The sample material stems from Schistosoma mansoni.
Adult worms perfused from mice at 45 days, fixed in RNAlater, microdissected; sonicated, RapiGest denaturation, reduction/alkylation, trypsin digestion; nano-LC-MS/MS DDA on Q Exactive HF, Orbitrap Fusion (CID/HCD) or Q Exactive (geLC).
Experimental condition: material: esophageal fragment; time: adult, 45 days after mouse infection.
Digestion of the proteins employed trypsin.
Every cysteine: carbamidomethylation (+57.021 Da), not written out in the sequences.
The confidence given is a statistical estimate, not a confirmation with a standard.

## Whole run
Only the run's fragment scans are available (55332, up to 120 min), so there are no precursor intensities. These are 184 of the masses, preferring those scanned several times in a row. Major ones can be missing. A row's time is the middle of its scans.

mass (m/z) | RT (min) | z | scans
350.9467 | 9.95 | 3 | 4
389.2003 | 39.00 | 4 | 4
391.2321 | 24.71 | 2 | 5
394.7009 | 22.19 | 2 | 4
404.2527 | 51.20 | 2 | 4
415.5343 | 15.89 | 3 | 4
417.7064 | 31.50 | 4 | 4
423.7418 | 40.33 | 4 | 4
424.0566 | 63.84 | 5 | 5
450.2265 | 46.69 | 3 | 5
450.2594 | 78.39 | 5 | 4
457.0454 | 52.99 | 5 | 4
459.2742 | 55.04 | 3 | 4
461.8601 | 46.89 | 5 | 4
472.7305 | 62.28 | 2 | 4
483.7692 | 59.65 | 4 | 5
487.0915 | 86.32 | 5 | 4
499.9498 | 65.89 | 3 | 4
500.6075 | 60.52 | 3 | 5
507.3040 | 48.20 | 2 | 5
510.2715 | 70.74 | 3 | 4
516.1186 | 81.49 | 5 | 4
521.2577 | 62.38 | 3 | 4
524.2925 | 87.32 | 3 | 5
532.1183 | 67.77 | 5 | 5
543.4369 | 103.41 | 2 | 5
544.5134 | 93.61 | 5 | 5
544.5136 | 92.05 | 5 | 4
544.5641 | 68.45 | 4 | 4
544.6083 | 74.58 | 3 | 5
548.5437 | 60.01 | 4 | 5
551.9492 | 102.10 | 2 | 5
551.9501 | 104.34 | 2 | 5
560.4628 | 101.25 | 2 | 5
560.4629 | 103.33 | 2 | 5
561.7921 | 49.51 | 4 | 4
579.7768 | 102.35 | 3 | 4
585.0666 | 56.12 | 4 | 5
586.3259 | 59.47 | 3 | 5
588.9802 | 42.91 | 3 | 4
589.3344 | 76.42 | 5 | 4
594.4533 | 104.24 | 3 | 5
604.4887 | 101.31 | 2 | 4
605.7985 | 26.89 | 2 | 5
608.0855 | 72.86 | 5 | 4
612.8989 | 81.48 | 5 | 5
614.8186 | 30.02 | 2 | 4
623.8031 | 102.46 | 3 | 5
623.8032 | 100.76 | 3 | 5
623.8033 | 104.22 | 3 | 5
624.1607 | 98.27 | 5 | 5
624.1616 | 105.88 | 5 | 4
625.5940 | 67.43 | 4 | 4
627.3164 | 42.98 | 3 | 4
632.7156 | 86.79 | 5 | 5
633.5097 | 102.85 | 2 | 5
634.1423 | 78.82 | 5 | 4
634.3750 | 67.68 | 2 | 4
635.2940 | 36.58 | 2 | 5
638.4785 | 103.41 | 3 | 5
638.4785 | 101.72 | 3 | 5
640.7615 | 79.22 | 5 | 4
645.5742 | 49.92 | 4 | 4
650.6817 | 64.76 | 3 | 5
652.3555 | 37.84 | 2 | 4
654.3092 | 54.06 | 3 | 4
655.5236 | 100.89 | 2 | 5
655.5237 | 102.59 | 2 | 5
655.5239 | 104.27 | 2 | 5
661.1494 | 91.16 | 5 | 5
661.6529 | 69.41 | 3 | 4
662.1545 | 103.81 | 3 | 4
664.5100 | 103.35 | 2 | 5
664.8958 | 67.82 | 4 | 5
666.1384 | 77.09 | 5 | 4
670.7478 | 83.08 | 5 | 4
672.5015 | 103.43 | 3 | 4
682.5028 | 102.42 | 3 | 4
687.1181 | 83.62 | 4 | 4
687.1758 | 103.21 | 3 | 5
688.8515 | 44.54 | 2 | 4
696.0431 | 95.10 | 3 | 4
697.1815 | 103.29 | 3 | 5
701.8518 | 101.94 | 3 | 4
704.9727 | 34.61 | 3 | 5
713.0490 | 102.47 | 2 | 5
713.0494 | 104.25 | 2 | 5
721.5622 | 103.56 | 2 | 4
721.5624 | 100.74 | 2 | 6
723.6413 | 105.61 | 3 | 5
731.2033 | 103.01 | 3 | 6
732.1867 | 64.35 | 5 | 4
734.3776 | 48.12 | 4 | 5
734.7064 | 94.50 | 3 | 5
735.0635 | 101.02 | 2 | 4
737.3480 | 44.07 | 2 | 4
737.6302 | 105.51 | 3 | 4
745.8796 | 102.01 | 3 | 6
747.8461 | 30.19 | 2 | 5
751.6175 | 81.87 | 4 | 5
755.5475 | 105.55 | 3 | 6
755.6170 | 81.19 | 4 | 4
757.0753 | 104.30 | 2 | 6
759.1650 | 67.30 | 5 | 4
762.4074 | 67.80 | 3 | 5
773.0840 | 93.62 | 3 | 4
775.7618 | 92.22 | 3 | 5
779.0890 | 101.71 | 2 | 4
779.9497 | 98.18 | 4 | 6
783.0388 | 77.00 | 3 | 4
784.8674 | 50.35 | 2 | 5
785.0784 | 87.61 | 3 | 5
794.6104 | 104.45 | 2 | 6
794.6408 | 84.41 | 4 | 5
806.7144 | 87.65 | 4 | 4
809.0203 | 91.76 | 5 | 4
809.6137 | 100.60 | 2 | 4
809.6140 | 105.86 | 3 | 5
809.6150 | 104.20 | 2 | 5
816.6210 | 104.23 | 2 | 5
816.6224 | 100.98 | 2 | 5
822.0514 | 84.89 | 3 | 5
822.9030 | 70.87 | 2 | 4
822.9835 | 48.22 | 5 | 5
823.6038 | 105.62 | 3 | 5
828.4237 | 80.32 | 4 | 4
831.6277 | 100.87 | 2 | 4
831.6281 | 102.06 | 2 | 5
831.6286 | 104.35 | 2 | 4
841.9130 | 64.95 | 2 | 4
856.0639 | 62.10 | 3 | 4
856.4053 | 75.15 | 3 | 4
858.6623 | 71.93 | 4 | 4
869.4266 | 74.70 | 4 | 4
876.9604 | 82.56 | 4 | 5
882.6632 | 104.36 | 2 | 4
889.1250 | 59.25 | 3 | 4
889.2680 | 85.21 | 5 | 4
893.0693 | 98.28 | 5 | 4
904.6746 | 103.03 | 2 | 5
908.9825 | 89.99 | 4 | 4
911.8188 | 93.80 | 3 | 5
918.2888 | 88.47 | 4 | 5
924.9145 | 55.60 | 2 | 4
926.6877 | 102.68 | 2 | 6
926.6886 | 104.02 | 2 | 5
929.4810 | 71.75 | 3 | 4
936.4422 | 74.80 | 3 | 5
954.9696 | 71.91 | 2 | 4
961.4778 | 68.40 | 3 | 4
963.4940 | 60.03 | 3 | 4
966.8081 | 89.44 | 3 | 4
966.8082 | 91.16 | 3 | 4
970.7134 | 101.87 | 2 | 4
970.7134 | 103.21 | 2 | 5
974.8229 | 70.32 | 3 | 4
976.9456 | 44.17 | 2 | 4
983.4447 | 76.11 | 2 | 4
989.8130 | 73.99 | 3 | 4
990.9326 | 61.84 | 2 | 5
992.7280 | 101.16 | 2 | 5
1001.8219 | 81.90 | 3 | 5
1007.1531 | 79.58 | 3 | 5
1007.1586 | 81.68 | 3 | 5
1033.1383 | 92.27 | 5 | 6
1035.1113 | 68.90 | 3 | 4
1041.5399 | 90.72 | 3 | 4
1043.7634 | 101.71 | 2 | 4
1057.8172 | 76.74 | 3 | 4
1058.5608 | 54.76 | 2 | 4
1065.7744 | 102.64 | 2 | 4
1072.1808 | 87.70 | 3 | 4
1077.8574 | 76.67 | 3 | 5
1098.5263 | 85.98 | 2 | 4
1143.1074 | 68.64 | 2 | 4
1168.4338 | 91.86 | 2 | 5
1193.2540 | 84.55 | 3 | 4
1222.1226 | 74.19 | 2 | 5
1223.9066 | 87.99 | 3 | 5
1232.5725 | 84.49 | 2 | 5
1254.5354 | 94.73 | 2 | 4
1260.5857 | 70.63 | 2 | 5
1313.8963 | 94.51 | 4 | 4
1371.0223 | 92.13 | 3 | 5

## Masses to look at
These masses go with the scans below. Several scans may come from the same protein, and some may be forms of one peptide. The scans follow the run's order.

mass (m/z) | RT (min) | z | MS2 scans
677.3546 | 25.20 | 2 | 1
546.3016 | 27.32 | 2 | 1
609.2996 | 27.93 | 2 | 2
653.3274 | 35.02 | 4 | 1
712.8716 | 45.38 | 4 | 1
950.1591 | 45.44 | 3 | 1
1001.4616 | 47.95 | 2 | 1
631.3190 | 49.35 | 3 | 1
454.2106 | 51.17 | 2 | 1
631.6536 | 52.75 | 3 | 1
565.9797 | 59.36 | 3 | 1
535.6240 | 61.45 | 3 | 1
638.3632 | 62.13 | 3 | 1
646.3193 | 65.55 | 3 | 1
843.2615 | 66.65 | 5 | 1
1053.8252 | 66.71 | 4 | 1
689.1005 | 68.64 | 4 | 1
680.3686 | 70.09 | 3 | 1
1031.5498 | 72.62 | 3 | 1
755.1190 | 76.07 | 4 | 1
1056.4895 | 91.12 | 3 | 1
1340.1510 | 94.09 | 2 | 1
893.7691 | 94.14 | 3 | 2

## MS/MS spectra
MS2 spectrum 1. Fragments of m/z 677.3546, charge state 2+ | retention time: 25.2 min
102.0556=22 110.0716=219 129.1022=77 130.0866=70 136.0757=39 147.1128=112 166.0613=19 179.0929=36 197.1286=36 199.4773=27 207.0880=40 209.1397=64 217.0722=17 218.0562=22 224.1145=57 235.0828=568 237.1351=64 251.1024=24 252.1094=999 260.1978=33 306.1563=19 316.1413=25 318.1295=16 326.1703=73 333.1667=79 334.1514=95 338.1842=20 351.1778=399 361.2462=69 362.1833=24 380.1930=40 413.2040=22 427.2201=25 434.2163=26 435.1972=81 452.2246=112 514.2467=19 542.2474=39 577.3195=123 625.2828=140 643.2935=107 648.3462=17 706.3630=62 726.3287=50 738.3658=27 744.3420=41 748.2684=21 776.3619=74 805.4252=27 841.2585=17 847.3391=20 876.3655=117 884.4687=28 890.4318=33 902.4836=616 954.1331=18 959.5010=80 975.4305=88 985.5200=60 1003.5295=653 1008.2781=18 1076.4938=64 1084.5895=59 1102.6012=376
Identified fragments:
102.0556	imm. E
110.0716	imm. H
129.1022	y1-H2O
130.0866	y1-NH3
147.1128	y1
197.1286	internal-PV
209.1397	internal-HV-CO
224.1145	a2
235.0828	b2-NH3
237.1351	internal-HV
252.1094	b2
260.1978	y2
318.1295	internal-SET
326.1703	internal-PVE
333.1667	b3-H2O
334.1514	b3-NH3
338.1842	internal-HVT
351.1778	b3
361.2462	y3
380.1930	b7-H2O++
413.2040	internal-PVES
427.2201	internal-TPVE
434.2163	b4-H2O
435.1972	b4-NH3
452.2246	b4
542.2474	internal-PVESE
577.3195	y5
643.2935	internal-PVESET
648.3462	b6
706.3630	y6
805.4252	y7
884.4687	y8-H2O
902.4836	y8
985.5200	y9-H2O
1003.5295	y9
1076.4938	b10-H2O
1084.5895	y10-H2O
1102.6012	y10
Leading candidate: NHVTPVESETIK (0.99)
From: TGc domain-containing protein (A0A5K4F232)

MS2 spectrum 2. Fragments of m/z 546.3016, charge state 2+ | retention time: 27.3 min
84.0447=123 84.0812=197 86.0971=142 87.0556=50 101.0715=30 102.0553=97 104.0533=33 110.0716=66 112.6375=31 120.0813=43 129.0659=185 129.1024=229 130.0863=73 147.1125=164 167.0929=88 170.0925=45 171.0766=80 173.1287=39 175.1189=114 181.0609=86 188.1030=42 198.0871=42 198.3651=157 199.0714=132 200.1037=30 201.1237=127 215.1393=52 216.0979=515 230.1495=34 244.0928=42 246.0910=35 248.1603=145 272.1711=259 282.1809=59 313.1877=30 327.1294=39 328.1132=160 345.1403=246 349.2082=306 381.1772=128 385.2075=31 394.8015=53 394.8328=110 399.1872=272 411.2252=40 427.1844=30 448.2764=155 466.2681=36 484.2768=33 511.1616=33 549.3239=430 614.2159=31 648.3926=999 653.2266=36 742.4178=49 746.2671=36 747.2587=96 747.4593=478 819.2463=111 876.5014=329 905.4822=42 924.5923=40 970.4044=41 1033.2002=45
Identified fragments:
84.0447	imm. E-H2O
84.0812	imm. K-NH3
87.0556	imm. N
102.0553	imm. E
129.1024	y1-H2O
130.0863	y1-NH3
147.1125	y1
173.1287	internal-VT-CO
188.1030	a2
198.0871	b2-H2O
199.0714	b2-NH3
201.1237	internal-VT
216.0979	b2
230.1495	y2-H2O
244.0928	internal-NE
248.1603	y2
327.1294	b3-H2O
328.1132	b3-NH3
345.1403	b3
349.2082	y3
427.1844	b4-NH3
448.2764	y4
549.3239	y5
648.3926	y6
747.4593	y7
876.5014	y8
Leading candidate: TNEVVTVTTK (0.99)
From: TGc domain-containing protein (A0A5K4F232)

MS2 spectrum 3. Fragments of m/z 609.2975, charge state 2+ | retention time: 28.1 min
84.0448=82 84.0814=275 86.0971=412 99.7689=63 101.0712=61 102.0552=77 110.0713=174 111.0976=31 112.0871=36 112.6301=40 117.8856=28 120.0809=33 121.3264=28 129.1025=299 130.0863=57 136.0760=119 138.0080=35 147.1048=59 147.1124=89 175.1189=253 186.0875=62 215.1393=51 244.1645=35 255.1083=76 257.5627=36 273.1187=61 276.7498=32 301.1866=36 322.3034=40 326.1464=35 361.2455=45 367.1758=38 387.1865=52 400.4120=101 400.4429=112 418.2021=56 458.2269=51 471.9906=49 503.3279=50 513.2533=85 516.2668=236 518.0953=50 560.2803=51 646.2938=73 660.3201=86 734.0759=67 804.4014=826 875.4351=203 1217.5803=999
Identified fragments: none
Leading candidate: no confident match

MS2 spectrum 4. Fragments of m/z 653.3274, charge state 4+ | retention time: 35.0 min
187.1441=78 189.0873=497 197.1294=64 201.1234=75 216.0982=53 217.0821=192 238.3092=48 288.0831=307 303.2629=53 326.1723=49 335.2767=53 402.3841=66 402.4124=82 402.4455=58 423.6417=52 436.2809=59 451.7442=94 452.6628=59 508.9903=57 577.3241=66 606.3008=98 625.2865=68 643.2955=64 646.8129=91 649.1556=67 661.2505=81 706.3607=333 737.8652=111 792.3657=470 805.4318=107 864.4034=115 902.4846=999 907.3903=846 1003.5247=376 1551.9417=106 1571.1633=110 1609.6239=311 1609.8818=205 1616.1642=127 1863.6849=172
Against scan 1, this peptide measures about 1256.59 Da heavier. Recurring here: that scan's y5, y6, y7, y8 and y9.
Identified fragments:
189.0873	a2
217.0821	b2
326.1723	internal-PVE
451.7442	y8++
577.3241	y5
643.2955	internal-PVESET
706.3607	y6
805.4318	y7
902.4846	y8
1003.5247	y9
Leading candidate: SEPPATTEESVKN(deam)HVTPVESETIK (0.55); or SEPPATTEESVKNHVTPVESETIK selected as M+1 (0.35)
Either deamidation, or the instrument picked a heavier isotope.
From: TGc domain-containing protein (A0A5K4F232)

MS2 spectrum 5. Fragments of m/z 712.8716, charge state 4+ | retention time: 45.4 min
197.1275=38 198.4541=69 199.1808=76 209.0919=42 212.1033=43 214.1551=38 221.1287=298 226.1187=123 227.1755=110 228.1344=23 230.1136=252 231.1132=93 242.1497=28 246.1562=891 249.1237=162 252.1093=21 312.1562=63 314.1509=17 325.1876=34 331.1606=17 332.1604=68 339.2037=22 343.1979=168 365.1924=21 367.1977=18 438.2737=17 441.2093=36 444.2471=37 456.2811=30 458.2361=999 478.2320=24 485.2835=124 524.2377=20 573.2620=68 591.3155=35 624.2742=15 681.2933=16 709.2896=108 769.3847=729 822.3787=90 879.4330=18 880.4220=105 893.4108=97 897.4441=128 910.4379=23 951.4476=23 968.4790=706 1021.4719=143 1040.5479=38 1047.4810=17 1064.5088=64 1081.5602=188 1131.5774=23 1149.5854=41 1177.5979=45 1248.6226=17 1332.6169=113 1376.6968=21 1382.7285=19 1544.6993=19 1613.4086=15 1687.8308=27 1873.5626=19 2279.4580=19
Identified fragments:
197.1275	internal-PV
199.1808	internal-LI-CO
212.1033	internal-TQ-H2O
214.1551	internal-QL-CO
221.1287	a2
226.1187	internal-QP
227.1755	internal-LI
228.1344	internal-IN
230.1136	internal-TQ
231.1132	b2-H2O
242.1497	internal-QL
246.1562	y2
249.1237	b2
252.1093	internal-NH
312.1562	internal-PVD
325.1876	internal-QPV
331.1606	internal-TTQ
332.1604	b3-H2O
343.1979	internal-TQL
365.1924	internal-NHI
441.2093	y4-NH3
444.2471	internal-TTQL
456.2811	internal-TQLI
458.2361	y4
478.2320	b4
524.2377	internal-PVDPD
573.2620	y5
591.3155	b5
769.3847	y7
879.4330	y8-H2O
880.4220	y8-NH3
897.4441	y8
951.4476	y9-NH3
968.4790	y9
1040.5479	b19++
1081.5602	y10
1177.5979	y22-NH3++
Leading candidate: FTTQLIINKPTSGDNHIAQPVDPDAR (0.90)
From: TGc domain-containing protein (A0A5K4F232)

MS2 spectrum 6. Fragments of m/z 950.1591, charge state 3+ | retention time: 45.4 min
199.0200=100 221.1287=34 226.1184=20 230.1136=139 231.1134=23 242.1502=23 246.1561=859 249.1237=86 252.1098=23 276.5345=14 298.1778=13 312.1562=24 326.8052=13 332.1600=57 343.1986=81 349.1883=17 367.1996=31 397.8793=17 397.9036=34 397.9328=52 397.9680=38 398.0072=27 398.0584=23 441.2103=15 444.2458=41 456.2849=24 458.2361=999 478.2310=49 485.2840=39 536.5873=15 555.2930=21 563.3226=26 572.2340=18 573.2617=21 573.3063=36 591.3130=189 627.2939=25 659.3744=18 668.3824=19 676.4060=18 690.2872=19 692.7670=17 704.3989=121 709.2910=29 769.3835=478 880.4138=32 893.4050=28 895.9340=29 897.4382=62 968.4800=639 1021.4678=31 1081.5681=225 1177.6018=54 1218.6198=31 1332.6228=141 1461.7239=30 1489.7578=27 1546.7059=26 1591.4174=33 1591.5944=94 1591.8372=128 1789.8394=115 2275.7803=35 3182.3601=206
Same neutral mass as scan 5, at another charge and at about the same time. The peaks in common include scan 5's b5, y2, y4, y5, y7, y8, y9 and y10.
Identified fragments:
221.1287	a2
226.1184	internal-QP
230.1136	internal-TQ
231.1134	b2-H2O
242.1502	internal-QL
246.1561	y2
249.1237	b2
252.1098	internal-NH
312.1562	internal-PVD
332.1600	b3-H2O
343.1986	internal-TQL
441.2103	y4-NH3
444.2458	internal-TTQL
456.2849	internal-TQLI
458.2361	y4
478.2310	b4
563.3226	a5
572.2340	internal-PTSGDN
573.2617	y5
573.3063	b5-H2O
591.3130	b5
676.4060	a6
704.3989	b6
769.3835	y7
880.4138	y8-NH3
897.4382	y8
968.4800	y9
1081.5681	y10
1177.6018	y22-NH3++
1218.6198	y11
1789.8394	y17
Leading candidate: FTTQLIINKPTSGDNHIAQPVDPDAR (0.99)
From: TGc domain-containing protein (A0A5K4F232)

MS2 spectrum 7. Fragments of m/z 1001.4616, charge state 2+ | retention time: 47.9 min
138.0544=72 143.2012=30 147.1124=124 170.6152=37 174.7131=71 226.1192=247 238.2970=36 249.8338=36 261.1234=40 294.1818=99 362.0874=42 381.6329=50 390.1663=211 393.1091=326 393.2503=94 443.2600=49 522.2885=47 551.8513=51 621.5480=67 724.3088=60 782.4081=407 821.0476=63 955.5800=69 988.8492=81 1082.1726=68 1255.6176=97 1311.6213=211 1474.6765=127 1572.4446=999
Identified fragments:
147.1124	y1
294.1818	y2
390.1663	internal-EPY
393.2503	y3
522.2885	y4
782.4081	y6
1311.6213	y11
1474.6765	y12
Leading candidate: STNPQYNNATEPYEVFK (0.90)
From: Cytochrome c oxidase subunit 5A, mitochondrial (A0A3Q0KPQ7)

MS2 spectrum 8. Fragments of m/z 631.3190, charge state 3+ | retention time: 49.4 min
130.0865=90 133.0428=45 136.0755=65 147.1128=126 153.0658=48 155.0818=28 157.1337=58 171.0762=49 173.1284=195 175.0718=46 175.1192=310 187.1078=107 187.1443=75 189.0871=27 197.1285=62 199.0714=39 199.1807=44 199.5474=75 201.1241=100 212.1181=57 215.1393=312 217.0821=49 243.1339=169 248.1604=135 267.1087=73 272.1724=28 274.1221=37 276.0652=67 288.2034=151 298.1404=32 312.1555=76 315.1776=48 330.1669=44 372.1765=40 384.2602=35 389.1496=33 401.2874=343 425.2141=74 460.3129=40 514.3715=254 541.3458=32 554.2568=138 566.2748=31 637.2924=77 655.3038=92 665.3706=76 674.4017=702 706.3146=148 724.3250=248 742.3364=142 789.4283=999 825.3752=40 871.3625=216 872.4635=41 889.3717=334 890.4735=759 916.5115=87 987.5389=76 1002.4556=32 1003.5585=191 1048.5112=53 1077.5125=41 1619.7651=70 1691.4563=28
Identified fragments:
133.0428	imm. C(cam)
171.0762	internal-TS-H2O
173.1284	internal-SI-CO
175.0718	b2
175.1192	y1
187.1443	internal-LT-CO
189.0871	internal-TS
197.1285	internal-LT-H2O
199.0714	internal-TD-H2O
201.1241	internal-SI
215.1393	internal-LT
217.0821	internal-TD
267.1087	internal-HE
274.1221	internal-CI
276.0652	internal-DC
288.2034	y2
312.1555	internal-LTD-H2O
330.1669	internal-LTD
384.2602	y3-NH3
389.1496	internal-DCI
401.2874	y3
425.2141	b4
514.3715	y4
554.2568	b5
637.2924	b6-H2O
655.3038	b6
674.4017	y5
724.3250	b7-H2O
742.3364	b7
789.4283	y6
825.3752	b8-CH4SO
871.3625	b8-H2O
872.4635	y7-H2O
889.3717	b8
890.4735	y7
1002.4556	b9
1003.5585	y8
Leading candidate: SSIHETSM(ox)LTDCILLR (0.90)
From: TGc domain-containing protein (A0A5K4F232)

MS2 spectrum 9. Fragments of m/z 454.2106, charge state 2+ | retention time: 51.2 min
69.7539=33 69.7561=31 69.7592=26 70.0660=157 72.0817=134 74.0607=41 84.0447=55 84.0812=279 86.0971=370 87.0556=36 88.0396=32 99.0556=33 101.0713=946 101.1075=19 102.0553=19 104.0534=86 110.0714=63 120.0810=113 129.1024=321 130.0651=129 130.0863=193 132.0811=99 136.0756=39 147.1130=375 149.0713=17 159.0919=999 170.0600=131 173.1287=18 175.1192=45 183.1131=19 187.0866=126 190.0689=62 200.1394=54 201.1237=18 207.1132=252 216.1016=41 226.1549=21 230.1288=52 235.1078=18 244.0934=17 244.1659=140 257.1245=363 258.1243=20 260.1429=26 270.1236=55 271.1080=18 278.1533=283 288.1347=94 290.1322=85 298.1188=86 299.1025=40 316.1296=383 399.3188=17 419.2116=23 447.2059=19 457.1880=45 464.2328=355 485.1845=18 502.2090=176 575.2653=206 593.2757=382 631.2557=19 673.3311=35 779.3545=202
Identified fragments:
84.0447	imm. E-H2O
84.0812	imm. K-NH3
101.0713	a2
101.1075	imm. K
102.0553	imm. E
104.0534	imm. M
129.1024	y1-H2O
130.0863	y1-NH3
147.1130	y1
159.0919	imm. W
230.1288	internal-AW-CO
258.1243	internal-AW
260.1429	y2-H2O
278.1533	y2
288.1347	y4-H2O++
298.1188	internal-WE-H2O
316.1296	internal-WE
447.2059	y3-NH3
464.2328	y3
502.2090	internal-WEW
575.2653	y4-H2O
593.2757	y4
779.3545	y5
Leading candidate: GAWEWMK (0.99)
From: Cytochrome c oxidase subunit 5A, mitochondrial (A0A3Q0KPQ7)

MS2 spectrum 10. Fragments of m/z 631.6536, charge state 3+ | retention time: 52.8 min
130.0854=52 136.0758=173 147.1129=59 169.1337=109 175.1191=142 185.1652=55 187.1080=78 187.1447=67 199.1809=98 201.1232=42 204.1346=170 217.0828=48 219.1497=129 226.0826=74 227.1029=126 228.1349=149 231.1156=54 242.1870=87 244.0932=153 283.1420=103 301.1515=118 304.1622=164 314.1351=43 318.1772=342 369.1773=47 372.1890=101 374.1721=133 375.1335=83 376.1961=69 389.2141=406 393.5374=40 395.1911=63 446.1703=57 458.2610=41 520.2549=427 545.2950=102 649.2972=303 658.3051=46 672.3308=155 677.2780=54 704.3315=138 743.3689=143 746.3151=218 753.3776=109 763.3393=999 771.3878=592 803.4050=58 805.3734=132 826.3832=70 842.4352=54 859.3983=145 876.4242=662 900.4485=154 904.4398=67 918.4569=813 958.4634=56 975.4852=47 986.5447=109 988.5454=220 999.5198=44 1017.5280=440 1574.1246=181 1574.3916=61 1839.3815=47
Identified fragments:
130.0854	y1-NH3
147.1129	y1
187.1080	y2-NH3
204.1346	y2
217.0828	internal-TD
226.0826	internal-NE-H2O
227.1029	internal-PE
228.1349	internal-LN
242.1870	b2
244.0932	internal-NE
301.1515	y3-NH3
314.1351	internal-SPE
318.1772	y3
372.1890	y4-NH3
374.1721	internal-PEF
375.1335	internal-NEM
389.2141	y4
446.1703	internal-NEMA
458.2610	b4
520.2549	y5
545.2950	b5
649.2972	y6
746.3151	y7-NH3
753.3776	b7-H2O
763.3393	y7
771.3878	b7
826.3832	y15++
859.3983	y8-NH3
876.4242	y8
900.4485	b8-H2O
918.4569	b8
958.4634	y9-NH3
975.4852	y9
999.5198	b9-H2O
1017.5280	b9
Leading candidate: LKTDSPEFVLNEMANGK (0.99)
From: TGc domain-containing protein (A0A5K4F232)

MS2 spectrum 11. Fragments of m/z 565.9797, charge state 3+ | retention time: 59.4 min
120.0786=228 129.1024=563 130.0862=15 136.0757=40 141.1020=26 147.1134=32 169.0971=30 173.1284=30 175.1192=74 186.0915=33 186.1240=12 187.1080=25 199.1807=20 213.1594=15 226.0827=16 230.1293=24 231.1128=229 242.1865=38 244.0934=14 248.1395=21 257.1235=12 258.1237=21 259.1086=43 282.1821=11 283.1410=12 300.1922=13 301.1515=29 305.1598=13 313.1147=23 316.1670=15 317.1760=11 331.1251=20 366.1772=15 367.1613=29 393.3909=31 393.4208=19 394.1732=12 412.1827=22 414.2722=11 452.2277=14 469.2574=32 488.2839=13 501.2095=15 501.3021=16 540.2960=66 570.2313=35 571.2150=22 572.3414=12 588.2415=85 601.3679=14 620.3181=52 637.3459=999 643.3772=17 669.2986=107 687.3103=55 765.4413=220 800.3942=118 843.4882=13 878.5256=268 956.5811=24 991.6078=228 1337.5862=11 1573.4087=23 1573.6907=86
Identified fragments:
120.0786	imm. F
141.1020	internal-PA-CO
169.0971	internal-PA
175.1192	y1
187.1080	internal-SV
213.1594	internal-VL
226.0827	internal-EN-H2O
242.1865	internal-LK
244.0934	internal-EN
248.1395	a2
258.1237	b2-H2O
259.1086	b2-NH3
282.1821	internal-SVL-H2O
283.1410	internal-NSV-H2O
300.1922	internal-SVL
301.1515	internal-NSV
305.1598	y2-NH3
313.1147	internal-ENS-H2O
316.1670	internal-PAF
331.1251	internal-ENS
452.2277	y3-NH3
469.2574	y3
501.2095	b4-H2O
540.2960	y4
588.2415	b5-H2O
620.3181	y5-NH3
637.3459	y5
687.3103	b6-H2O
765.4413	y6
800.3942	b7-H2O
878.5256	y7
991.6078	y8
Leading candidate: QFENSVLLKPAFFR (0.99)
From: TGc domain-containing protein (A0A5K4F232)

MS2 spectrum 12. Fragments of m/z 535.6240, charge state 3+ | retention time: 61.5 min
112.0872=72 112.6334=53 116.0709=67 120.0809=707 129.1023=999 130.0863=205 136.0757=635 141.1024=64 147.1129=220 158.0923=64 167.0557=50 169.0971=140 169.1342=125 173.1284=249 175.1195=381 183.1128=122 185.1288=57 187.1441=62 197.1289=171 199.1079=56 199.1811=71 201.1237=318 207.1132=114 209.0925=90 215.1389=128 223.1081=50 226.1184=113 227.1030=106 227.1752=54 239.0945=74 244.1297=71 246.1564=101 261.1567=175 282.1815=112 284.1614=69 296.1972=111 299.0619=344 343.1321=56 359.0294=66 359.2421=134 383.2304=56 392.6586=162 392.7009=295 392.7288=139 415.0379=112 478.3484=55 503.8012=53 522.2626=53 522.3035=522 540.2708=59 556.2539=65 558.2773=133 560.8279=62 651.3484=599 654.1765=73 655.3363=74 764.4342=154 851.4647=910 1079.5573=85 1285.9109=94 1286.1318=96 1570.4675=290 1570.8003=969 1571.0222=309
Identified fragments:
112.0872	imm. R-NH3
136.0757	imm. Y
158.0923	y1-NH3
175.1195	y1
187.1441	a2
197.1289	b2-H2O
215.1389	b2
246.1564	y2
284.1614	internal-PVS
296.1972	b3-H2O
359.2421	y3
522.3035	y4
540.2708	b5-H2O
558.2773	b5
651.3484	y5
655.3363	b6
764.4342	y6
851.4647	y7
Leading candidate: LTVEDPVSLEYIAR (0.99)
From: Proteasome subunit alpha type (G4LZ69)

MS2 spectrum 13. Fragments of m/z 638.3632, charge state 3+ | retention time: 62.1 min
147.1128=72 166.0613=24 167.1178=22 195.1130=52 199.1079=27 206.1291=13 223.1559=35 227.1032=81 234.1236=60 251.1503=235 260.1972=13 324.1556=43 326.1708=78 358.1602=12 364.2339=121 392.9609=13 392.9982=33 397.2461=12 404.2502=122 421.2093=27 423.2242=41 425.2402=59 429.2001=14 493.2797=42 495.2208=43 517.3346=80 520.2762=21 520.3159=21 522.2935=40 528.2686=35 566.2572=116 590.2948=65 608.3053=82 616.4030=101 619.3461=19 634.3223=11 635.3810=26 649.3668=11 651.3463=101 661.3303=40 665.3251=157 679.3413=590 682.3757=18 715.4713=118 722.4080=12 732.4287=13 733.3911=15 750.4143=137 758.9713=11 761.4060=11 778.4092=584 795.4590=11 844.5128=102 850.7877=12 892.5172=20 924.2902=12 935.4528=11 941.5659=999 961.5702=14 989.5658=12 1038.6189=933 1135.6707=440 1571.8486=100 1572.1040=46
Identified fragments:
147.1128	y1
167.1178	internal-PP-CO
195.1130	internal-PP
199.1079	internal-PE-CO
223.1559	a2
227.1032	internal-PE
251.1503	b2
260.1972	y2
324.1556	internal-PPE
326.1708	internal-PEV
358.1602	internal-LED
364.2339	b3
404.2502	y4
421.2093	internal-PPPE
423.2242	internal-PPEV
425.2402	internal-PEVV
429.2001	internal-LEDA
493.2797	b4
495.2208	internal-HLED
517.3346	y5
520.2762	internal-PPPEV
522.2935	internal-PPEVV
590.2948	b5-H2O
608.3053	b5
616.4030	y6
619.3461	internal-PPPEVV
635.3810	internal-PPEVVI
651.3463	a6
661.3303	b6-H2O
679.3413	b6
715.4713	y7
750.4143	a7
778.4092	b7
844.5128	y8
941.5659	y9
1038.6189	y10
1135.6707	y11
Leading candidate: LHLEDAVPPPEVVISGLK (0.99)
From: Cytochrome c oxidase subunit 5A, mitochondrial (A0A3Q0KPQ7)

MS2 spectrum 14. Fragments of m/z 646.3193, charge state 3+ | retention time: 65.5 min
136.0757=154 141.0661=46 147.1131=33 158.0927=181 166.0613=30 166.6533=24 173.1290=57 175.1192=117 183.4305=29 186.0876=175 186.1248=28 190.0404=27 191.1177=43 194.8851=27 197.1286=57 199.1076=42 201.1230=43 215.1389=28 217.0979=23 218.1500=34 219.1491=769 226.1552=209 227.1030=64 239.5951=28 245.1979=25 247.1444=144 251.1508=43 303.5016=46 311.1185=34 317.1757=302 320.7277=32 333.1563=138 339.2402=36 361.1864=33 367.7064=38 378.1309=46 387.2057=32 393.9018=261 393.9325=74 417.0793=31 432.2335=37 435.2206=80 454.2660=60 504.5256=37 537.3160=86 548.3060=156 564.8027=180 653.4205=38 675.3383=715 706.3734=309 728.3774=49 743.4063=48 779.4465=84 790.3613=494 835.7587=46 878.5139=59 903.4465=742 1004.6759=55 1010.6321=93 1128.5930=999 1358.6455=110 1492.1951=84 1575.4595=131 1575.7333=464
Identified fragments:
158.0927	y1-NH3
175.1192	y1
186.0876	internal-NA
219.1491	a2
226.1552	internal-PK
247.1444	b2
333.1563	internal-NAF
339.2402	internal-PKI
361.1864	b3
378.1309	internal-FDD
432.2335	y3
454.2660	internal-DPKI
564.8027	y9++
675.3383	y5
790.3613	y6
903.4465	y7
1128.5930	y9
1358.6455	y11
Leading candidate: FVNAFDDPKIDGWWAR (0.99)
From: Cytochrome c oxidase subunit 5A, mitochondrial (A0A3Q0KPQ7)

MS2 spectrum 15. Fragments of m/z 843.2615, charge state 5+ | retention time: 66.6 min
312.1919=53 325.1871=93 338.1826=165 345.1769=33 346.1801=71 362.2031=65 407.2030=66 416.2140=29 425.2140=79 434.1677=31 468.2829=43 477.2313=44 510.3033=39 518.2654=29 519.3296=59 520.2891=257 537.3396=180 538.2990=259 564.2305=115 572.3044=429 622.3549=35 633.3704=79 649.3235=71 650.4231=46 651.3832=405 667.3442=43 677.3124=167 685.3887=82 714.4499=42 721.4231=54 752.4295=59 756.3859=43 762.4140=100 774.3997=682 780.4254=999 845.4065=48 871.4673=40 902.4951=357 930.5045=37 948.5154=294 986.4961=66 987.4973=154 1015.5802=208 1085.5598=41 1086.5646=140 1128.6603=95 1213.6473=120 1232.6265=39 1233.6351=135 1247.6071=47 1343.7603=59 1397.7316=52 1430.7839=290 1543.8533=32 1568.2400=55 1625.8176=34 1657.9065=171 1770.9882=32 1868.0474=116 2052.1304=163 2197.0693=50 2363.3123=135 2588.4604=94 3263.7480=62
Identified fragments:
312.1919	internal-PLT
325.1871	internal-PIN
338.1826	b3
345.1769	y3-NH3
362.2031	y3
407.2030	b4-H2O
416.2140	internal-ISSQ
425.2140	b4
468.2829	internal-ELPK
477.2313	y4
510.3033	a5
520.2891	b5-H2O
537.3396	internal-PKPLT
538.2990	b5
564.2305	internal-PSSYE
572.3044	y5-H2O
622.3549	internal-PSPINI
633.3704	b6-H2O
651.3832	b6
677.3124	internal-PSSYEL
752.4295	a7
762.4140	b7-H2O
774.3997	y7
780.4254	b7
902.4951	y8
930.5045	b9-H2O
948.5154	b9
1015.5802	y9
1128.6603	y10
1343.7603	y12
1430.7839	y13
1657.9065	y15
1770.9882	y16
1868.0474	y17
2052.1304	y19
2363.3123	y22
2588.4604	y24
Leading candidate: SHISLLEPAPSSYELPKPLTPSPINISSQLIKPSLDQSK (0.99)
From: TGc domain-containing protein (A0A5K4F232)

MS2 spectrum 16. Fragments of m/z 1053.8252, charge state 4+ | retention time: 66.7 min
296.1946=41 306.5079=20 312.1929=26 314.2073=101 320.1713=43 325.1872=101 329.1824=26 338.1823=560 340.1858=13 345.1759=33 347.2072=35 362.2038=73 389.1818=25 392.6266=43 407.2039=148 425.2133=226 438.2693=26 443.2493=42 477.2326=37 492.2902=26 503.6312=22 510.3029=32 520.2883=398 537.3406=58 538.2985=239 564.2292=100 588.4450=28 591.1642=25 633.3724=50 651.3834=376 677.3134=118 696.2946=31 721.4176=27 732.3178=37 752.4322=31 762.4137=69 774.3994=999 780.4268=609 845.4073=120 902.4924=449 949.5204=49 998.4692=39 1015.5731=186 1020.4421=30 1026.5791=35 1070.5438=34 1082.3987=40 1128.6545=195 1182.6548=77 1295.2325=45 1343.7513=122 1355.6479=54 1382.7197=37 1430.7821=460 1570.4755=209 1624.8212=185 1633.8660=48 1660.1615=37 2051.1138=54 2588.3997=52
Same neutral mass as scan 15, in a different charge state and at about the same time. The peaks in common include scan 15's y3, y4, y7, y8, y9, y10, y12 and y13.
Identified fragments:
296.1946	internal-ISL-H2O
312.1929	internal-PLT
314.2073	internal-ISL
320.1713	b3-H2O
325.1872	internal-PIN
329.1824	internal-SQL
338.1823	b3
340.1858	internal-LEP
345.1759	y3-NH3
362.2038	y3
407.2039	b4-H2O
425.2133	b4
438.2693	internal-PINI
443.2493	internal-SLLE
477.2326	y4
510.3029	a5
520.2883	b5-H2O
537.3406	internal-PKPLT
538.2985	b5
564.2292	internal-PSSYE
633.3724	b6-H2O
651.3834	b6
677.3134	internal-PSSYEL
752.4322	a7
762.4137	b7-H2O
774.3994	y7
780.4268	b7
902.4924	y8
1015.5731	y9
1026.5791	y19++
1128.6545	y10
1343.7513	y12
1430.7821	y13
1624.8212	b15
Leading candidate: SHISLLEPAPSSYELPKPLTPSPINISSQLIKPSLDQSK (0.90)
From: TGc domain-containing protein (A0A5K4F232)

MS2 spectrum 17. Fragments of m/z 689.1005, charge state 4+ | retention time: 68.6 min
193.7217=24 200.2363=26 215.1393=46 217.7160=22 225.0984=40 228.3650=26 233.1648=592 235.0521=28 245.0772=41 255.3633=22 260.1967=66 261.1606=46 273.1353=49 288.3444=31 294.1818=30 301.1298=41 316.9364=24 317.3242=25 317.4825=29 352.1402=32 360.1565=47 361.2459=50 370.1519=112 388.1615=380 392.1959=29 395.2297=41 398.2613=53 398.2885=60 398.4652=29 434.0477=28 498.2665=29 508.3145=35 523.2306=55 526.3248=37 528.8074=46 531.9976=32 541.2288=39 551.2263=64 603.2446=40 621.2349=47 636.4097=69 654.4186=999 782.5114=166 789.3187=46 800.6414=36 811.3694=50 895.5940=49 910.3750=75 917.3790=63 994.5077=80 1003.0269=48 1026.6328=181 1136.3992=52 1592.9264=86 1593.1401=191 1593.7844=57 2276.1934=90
Identified fragments:
215.1393	internal-TL
225.0984	internal-SH
233.1648	a2
245.0772	internal-DE
260.1967	y2
261.1606	b2
273.1353	internal-HY-CO
294.1818	internal-PPV
301.1298	internal-HY
360.1565	internal-PFD
361.2459	y3
370.1519	internal-YSH-H2O
388.1615	internal-YSH
395.2297	internal-PPVT
508.3145	internal-PPVTL
551.2263	internal-YSHY
636.4097	y6-H2O
654.4186	y6
782.5114	y7
789.3187	internal-PFDENW
811.3694	b6
895.5940	y8
1026.6328	y9
Leading candidate: FIYSHYPFDENWQMLKPPVTLK (0.90)
From: TGc domain-containing protein (A0A5K4F232)

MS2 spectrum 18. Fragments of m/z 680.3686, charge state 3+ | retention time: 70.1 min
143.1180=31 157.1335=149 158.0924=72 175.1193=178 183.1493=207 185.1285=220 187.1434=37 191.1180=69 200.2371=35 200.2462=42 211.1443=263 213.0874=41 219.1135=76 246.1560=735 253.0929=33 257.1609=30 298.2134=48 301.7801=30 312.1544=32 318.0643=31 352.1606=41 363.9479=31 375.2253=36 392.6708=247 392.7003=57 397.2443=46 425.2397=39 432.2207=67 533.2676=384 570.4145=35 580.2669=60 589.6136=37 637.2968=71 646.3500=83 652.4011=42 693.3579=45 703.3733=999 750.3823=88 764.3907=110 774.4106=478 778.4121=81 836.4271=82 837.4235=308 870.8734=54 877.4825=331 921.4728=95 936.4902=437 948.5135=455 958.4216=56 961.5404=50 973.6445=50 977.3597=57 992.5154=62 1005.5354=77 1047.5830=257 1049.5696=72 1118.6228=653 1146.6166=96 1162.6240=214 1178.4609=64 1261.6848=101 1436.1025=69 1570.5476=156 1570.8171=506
Identified fragments:
157.1335	a2
158.0924	y1-NH3
175.1193	y1
185.1285	b2
191.1180	internal-AF-CO
219.1135	internal-AF
246.1560	y2
253.0929	internal-DH
298.2134	b3
352.1606	internal-DHV
432.2207	y4
533.2676	y5
646.3500	y6
703.3733	y7
774.4106	y8
778.4121	b7
877.4825	b8
921.4728	y9
948.5135	b9
992.5154	y10
1047.5830	b10
1118.6228	b11
1162.6240	y12
1261.6848	y13
Leading candidate: IALLDDHVAVAFAGLTADAR (0.99)
From: Proteasome subunit alpha type (G4LZ69)

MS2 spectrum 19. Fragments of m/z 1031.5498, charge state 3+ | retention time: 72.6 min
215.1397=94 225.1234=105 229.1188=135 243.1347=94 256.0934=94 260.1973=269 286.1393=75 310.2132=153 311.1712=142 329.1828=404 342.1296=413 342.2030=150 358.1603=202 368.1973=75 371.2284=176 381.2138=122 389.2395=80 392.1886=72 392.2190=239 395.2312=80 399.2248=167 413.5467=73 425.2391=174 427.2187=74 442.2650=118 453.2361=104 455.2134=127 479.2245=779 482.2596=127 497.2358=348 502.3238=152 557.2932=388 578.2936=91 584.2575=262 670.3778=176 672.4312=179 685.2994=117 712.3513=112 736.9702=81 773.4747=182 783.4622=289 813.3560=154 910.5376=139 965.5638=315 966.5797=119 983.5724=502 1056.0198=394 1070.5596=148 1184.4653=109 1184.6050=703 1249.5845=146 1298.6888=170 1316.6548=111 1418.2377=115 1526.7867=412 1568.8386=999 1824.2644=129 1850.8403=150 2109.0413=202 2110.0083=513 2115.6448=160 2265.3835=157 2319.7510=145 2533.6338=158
Identified fragments:
215.1397	internal-IT
225.1234	internal-EL-H2O
229.1188	internal-LD
243.1347	internal-EL
260.1973	y2
311.1712	b3-H2O
329.1828	b3
342.1296	internal-PED
342.2030	internal-LDL
358.1603	internal-ELD
371.2284	y3-H2O
389.2395	y3
425.2391	b4-NH3
427.2187	internal-TVPE
442.2650	b4
455.2134	internal-PEDL
502.3238	y4
557.2932	b5
584.2575	internal-PEDLE
670.3778	b6
672.4312	y6
685.2994	internal-PEDLET
773.4747	y7
783.4622	b7
910.5376	y8
965.5638	b9-H2O
983.5724	b9
1070.5596	y9
1184.6050	y10
1526.7867	y13
Leading candidate: AKELDLITVPEDLETQLNCHTGLLEIK (0.99)
From: TGc domain-containing protein (A0A5K4F232)

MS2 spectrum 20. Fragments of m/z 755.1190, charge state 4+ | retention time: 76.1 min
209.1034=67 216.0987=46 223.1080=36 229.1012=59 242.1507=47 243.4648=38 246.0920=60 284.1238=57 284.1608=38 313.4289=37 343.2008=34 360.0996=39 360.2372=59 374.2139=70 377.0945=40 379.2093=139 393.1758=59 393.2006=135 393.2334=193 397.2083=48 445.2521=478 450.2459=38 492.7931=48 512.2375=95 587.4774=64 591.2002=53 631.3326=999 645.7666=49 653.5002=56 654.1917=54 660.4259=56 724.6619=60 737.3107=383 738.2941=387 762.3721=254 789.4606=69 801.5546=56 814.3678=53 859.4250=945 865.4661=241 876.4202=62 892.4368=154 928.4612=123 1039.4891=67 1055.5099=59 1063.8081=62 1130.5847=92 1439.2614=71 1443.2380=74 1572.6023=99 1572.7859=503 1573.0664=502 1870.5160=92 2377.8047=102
Identified fragments:
209.1034	internal-HA
229.1012	internal-PM
242.1507	b2
374.2139	y3
379.2093	b3
445.2521	y4
450.2459	b4
631.3326	y5
762.3721	y6
859.4250	y7
892.4368	b8
1055.5099	b9
Leading candidate: LQHAWNAAYLDN(deam)KWALFDPMWAAQR (0.80); or LQHAWNAAYLDNKWALFDPMWAAQR selected as M+1 (0.10)
Either deamidation, or the instrument picked a heavier isotope.
From: TGc domain-containing protein (A0A5K4F232)

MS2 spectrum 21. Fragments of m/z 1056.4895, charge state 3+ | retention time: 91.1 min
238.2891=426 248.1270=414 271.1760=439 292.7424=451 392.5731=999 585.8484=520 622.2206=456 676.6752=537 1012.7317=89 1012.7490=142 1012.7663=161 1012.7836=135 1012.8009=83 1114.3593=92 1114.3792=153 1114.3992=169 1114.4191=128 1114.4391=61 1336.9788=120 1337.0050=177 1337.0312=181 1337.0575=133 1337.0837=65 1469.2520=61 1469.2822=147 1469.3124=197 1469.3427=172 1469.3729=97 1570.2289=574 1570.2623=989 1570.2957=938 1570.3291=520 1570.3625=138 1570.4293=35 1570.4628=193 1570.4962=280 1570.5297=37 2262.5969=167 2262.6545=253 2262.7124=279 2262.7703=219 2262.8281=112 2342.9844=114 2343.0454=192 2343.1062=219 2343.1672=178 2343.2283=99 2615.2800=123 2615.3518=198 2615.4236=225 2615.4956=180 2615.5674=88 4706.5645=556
Identified fragments: none
Leading candidate: not identified

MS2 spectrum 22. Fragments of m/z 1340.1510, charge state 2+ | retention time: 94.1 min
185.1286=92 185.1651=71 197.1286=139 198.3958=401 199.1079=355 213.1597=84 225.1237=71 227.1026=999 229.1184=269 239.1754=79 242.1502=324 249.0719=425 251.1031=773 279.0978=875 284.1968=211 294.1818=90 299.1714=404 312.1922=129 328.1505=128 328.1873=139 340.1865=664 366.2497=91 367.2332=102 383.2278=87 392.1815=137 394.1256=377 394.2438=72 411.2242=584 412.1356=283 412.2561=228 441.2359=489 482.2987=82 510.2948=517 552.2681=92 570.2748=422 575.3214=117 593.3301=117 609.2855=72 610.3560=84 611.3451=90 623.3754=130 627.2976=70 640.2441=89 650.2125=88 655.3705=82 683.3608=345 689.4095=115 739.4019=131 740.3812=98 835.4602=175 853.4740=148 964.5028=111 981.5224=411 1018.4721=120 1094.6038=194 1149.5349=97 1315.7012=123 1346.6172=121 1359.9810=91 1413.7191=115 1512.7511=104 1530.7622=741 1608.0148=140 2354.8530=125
Identified fragments:
225.1237	b2-NH3
242.1502	b2
249.0719	y2
284.1968	internal-LGL
294.1818	internal-LPT-H2O
299.1714	b3
312.1922	internal-LPT
328.1505	internal-TPE
328.1873	internal-VID
340.1865	internal-PEL
392.1815	internal-IDY
394.1256	y3-H2O
394.2438	b4-H2O
411.2242	internal-PELA
412.1356	y3
412.2561	b4
441.2359	internal-PTLE
510.2948	internal-PELAV
570.2748	internal-PTLEE
593.3301	b6-NH3
610.3560	b6
623.3754	internal-PELAVI
640.2441	y5
683.3608	internal-PTLEEL
835.4602	b8-NH3
964.5028	b9-NH3
981.5224	b9
1094.6038	b10
1149.5349	y10
1512.7511	b14-H2O
1530.7622	b14
Leading candidate: QLGLPTLEELGYDTPELAVIDYDD (0.90)
From: Cytochrome c oxidase subunit 5A, mitochondrial (A0A3Q0KPQ7)

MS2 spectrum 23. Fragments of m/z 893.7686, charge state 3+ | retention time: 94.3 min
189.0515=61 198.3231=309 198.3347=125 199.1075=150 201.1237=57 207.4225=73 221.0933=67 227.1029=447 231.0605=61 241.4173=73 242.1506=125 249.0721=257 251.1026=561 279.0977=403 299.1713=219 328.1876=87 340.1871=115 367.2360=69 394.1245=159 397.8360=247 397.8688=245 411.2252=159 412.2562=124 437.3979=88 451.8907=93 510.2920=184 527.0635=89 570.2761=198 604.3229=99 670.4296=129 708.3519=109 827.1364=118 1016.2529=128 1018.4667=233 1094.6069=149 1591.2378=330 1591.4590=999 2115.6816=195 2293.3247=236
The same neutral mass as scan 22, in a different charge state and at about the same time. The peaks in common include that scan's b2, b3, b4, b10 and y2.
Identified fragments:
231.0605	y2-H2O
242.1506	b2
249.0721	y2
299.1713	b3
394.1245	y3-H2O
412.2562	b4
1094.6069	b10
Leading candidate: QLGLPTLEELGYDTPELAVIDYDD (0.60)
From: Cytochrome c oxidase subunit 5A, mitochondrial (A0A3Q0KPQ7), if the peptide is right

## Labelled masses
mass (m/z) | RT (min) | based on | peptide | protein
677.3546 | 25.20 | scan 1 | NHVTPVESETIK | TGc domain-containing protein (A0A5K4F232)
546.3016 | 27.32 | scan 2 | TNEVVTVTTK | TGc domain-containing protein (A0A5K4F232)
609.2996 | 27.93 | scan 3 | unassigned | -
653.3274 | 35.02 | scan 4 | SEPPATTEESVKN(deam)HVTPVESETIK (uncertain) | TGc domain-containing protein (A0A5K4F232)
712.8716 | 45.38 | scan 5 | FTTQLIINKPTSGDNHIAQPVDPDAR | TGc domain-containing protein (A0A5K4F232)
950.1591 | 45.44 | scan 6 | FTTQLIINKPTSGDNHIAQPVDPDAR | TGc domain-containing protein (A0A5K4F232)
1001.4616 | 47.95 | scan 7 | STNPQYNNATEPYEVFK | Cytochrome c oxidase subunit 5A, mitochondrial (A0A3Q0KPQ7)
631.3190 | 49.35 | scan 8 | SSIHETSM(ox)LTDCILLR | TGc domain-containing protein (A0A5K4F232)
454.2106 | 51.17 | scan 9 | GAWEWMK | Cytochrome c oxidase subunit 5A, mitochondrial (A0A3Q0KPQ7)
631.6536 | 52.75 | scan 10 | LKTDSPEFVLNEMANGK | TGc domain-containing protein (A0A5K4F232)
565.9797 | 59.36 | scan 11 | QFENSVLLKPAFFR | TGc domain-containing protein (A0A5K4F232)
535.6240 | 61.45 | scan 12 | LTVEDPVSLEYIAR | Proteasome subunit alpha type (G4LZ69)
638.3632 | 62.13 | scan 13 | LHLEDAVPPPEVVISGLK | Cytochrome c oxidase subunit 5A, mitochondrial (A0A3Q0KPQ7)
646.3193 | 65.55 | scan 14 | FVNAFDDPKIDGWWAR | Cytochrome c oxidase subunit 5A, mitochondrial (A0A3Q0KPQ7)
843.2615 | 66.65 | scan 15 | SHISLLEPAPSSYELPKPLTPSPINISSQLIKPSLDQSK | TGc domain-containing protein (A0A5K4F232)
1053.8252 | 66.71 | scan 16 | SHISLLEPAPSSYELPKPLTPSPINISSQLIKPSLDQSK | TGc domain-containing protein (A0A5K4F232)
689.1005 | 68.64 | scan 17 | FIYSHYPFDENWQMLKPPVTLK | TGc domain-containing protein (A0A5K4F232)
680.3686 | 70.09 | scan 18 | IALLDDHVAVAFAGLTADAR | Proteasome subunit alpha type (G4LZ69)
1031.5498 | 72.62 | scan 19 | AKELDLITVPEDLETQLNCHTGLLEIK | TGc domain-containing protein (A0A5K4F232)
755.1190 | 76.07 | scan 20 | LQHAWNAAYLDN(deam)KWALFDPMWAAQR (uncertain) | TGc domain-containing protein (A0A5K4F232)
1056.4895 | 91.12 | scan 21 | unassigned | -
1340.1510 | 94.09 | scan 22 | QLGLPTLEELGYDTPELAVIDYDD | Cytochrome c oxidase subunit 5A, mitochondrial (A0A3Q0KPQ7)
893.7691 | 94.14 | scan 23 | QLGLPTLEELGYDTPELAVIDYDD (uncertain) | Cytochrome c oxidase subunit 5A, mitochondrial (A0A3Q0KPQ7), if the peptide is right

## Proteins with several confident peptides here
- Scans 1, 2, 4, 5, 6, 8, 10, 11, 15, 16, 17, 19 and 20: 11 peptides of TGc domain-containing protein (A0A5K4F232). These scans cover residues 33-42, 48-71, 74-138, 215-231, 300-324, 358-393, 552-578 and 597-612 of its 917 residues.
- Scans 7, 9, 13, 14 and 22: 5 peptides of Cytochrome c oxidase subunit 5A, mitochondrial (A0A3Q0KPQ7). These scans cover residues 29-45, 48-63, 69-86, 113-119 and 128-151 of its 151 residues. Scan 23 may belong here too.
- Scans 12 and 18: 2 peptides of Proteasome subunit alpha type (G4LZ69). These scans cover residues 64-83 and 98-111 of its 264 residues.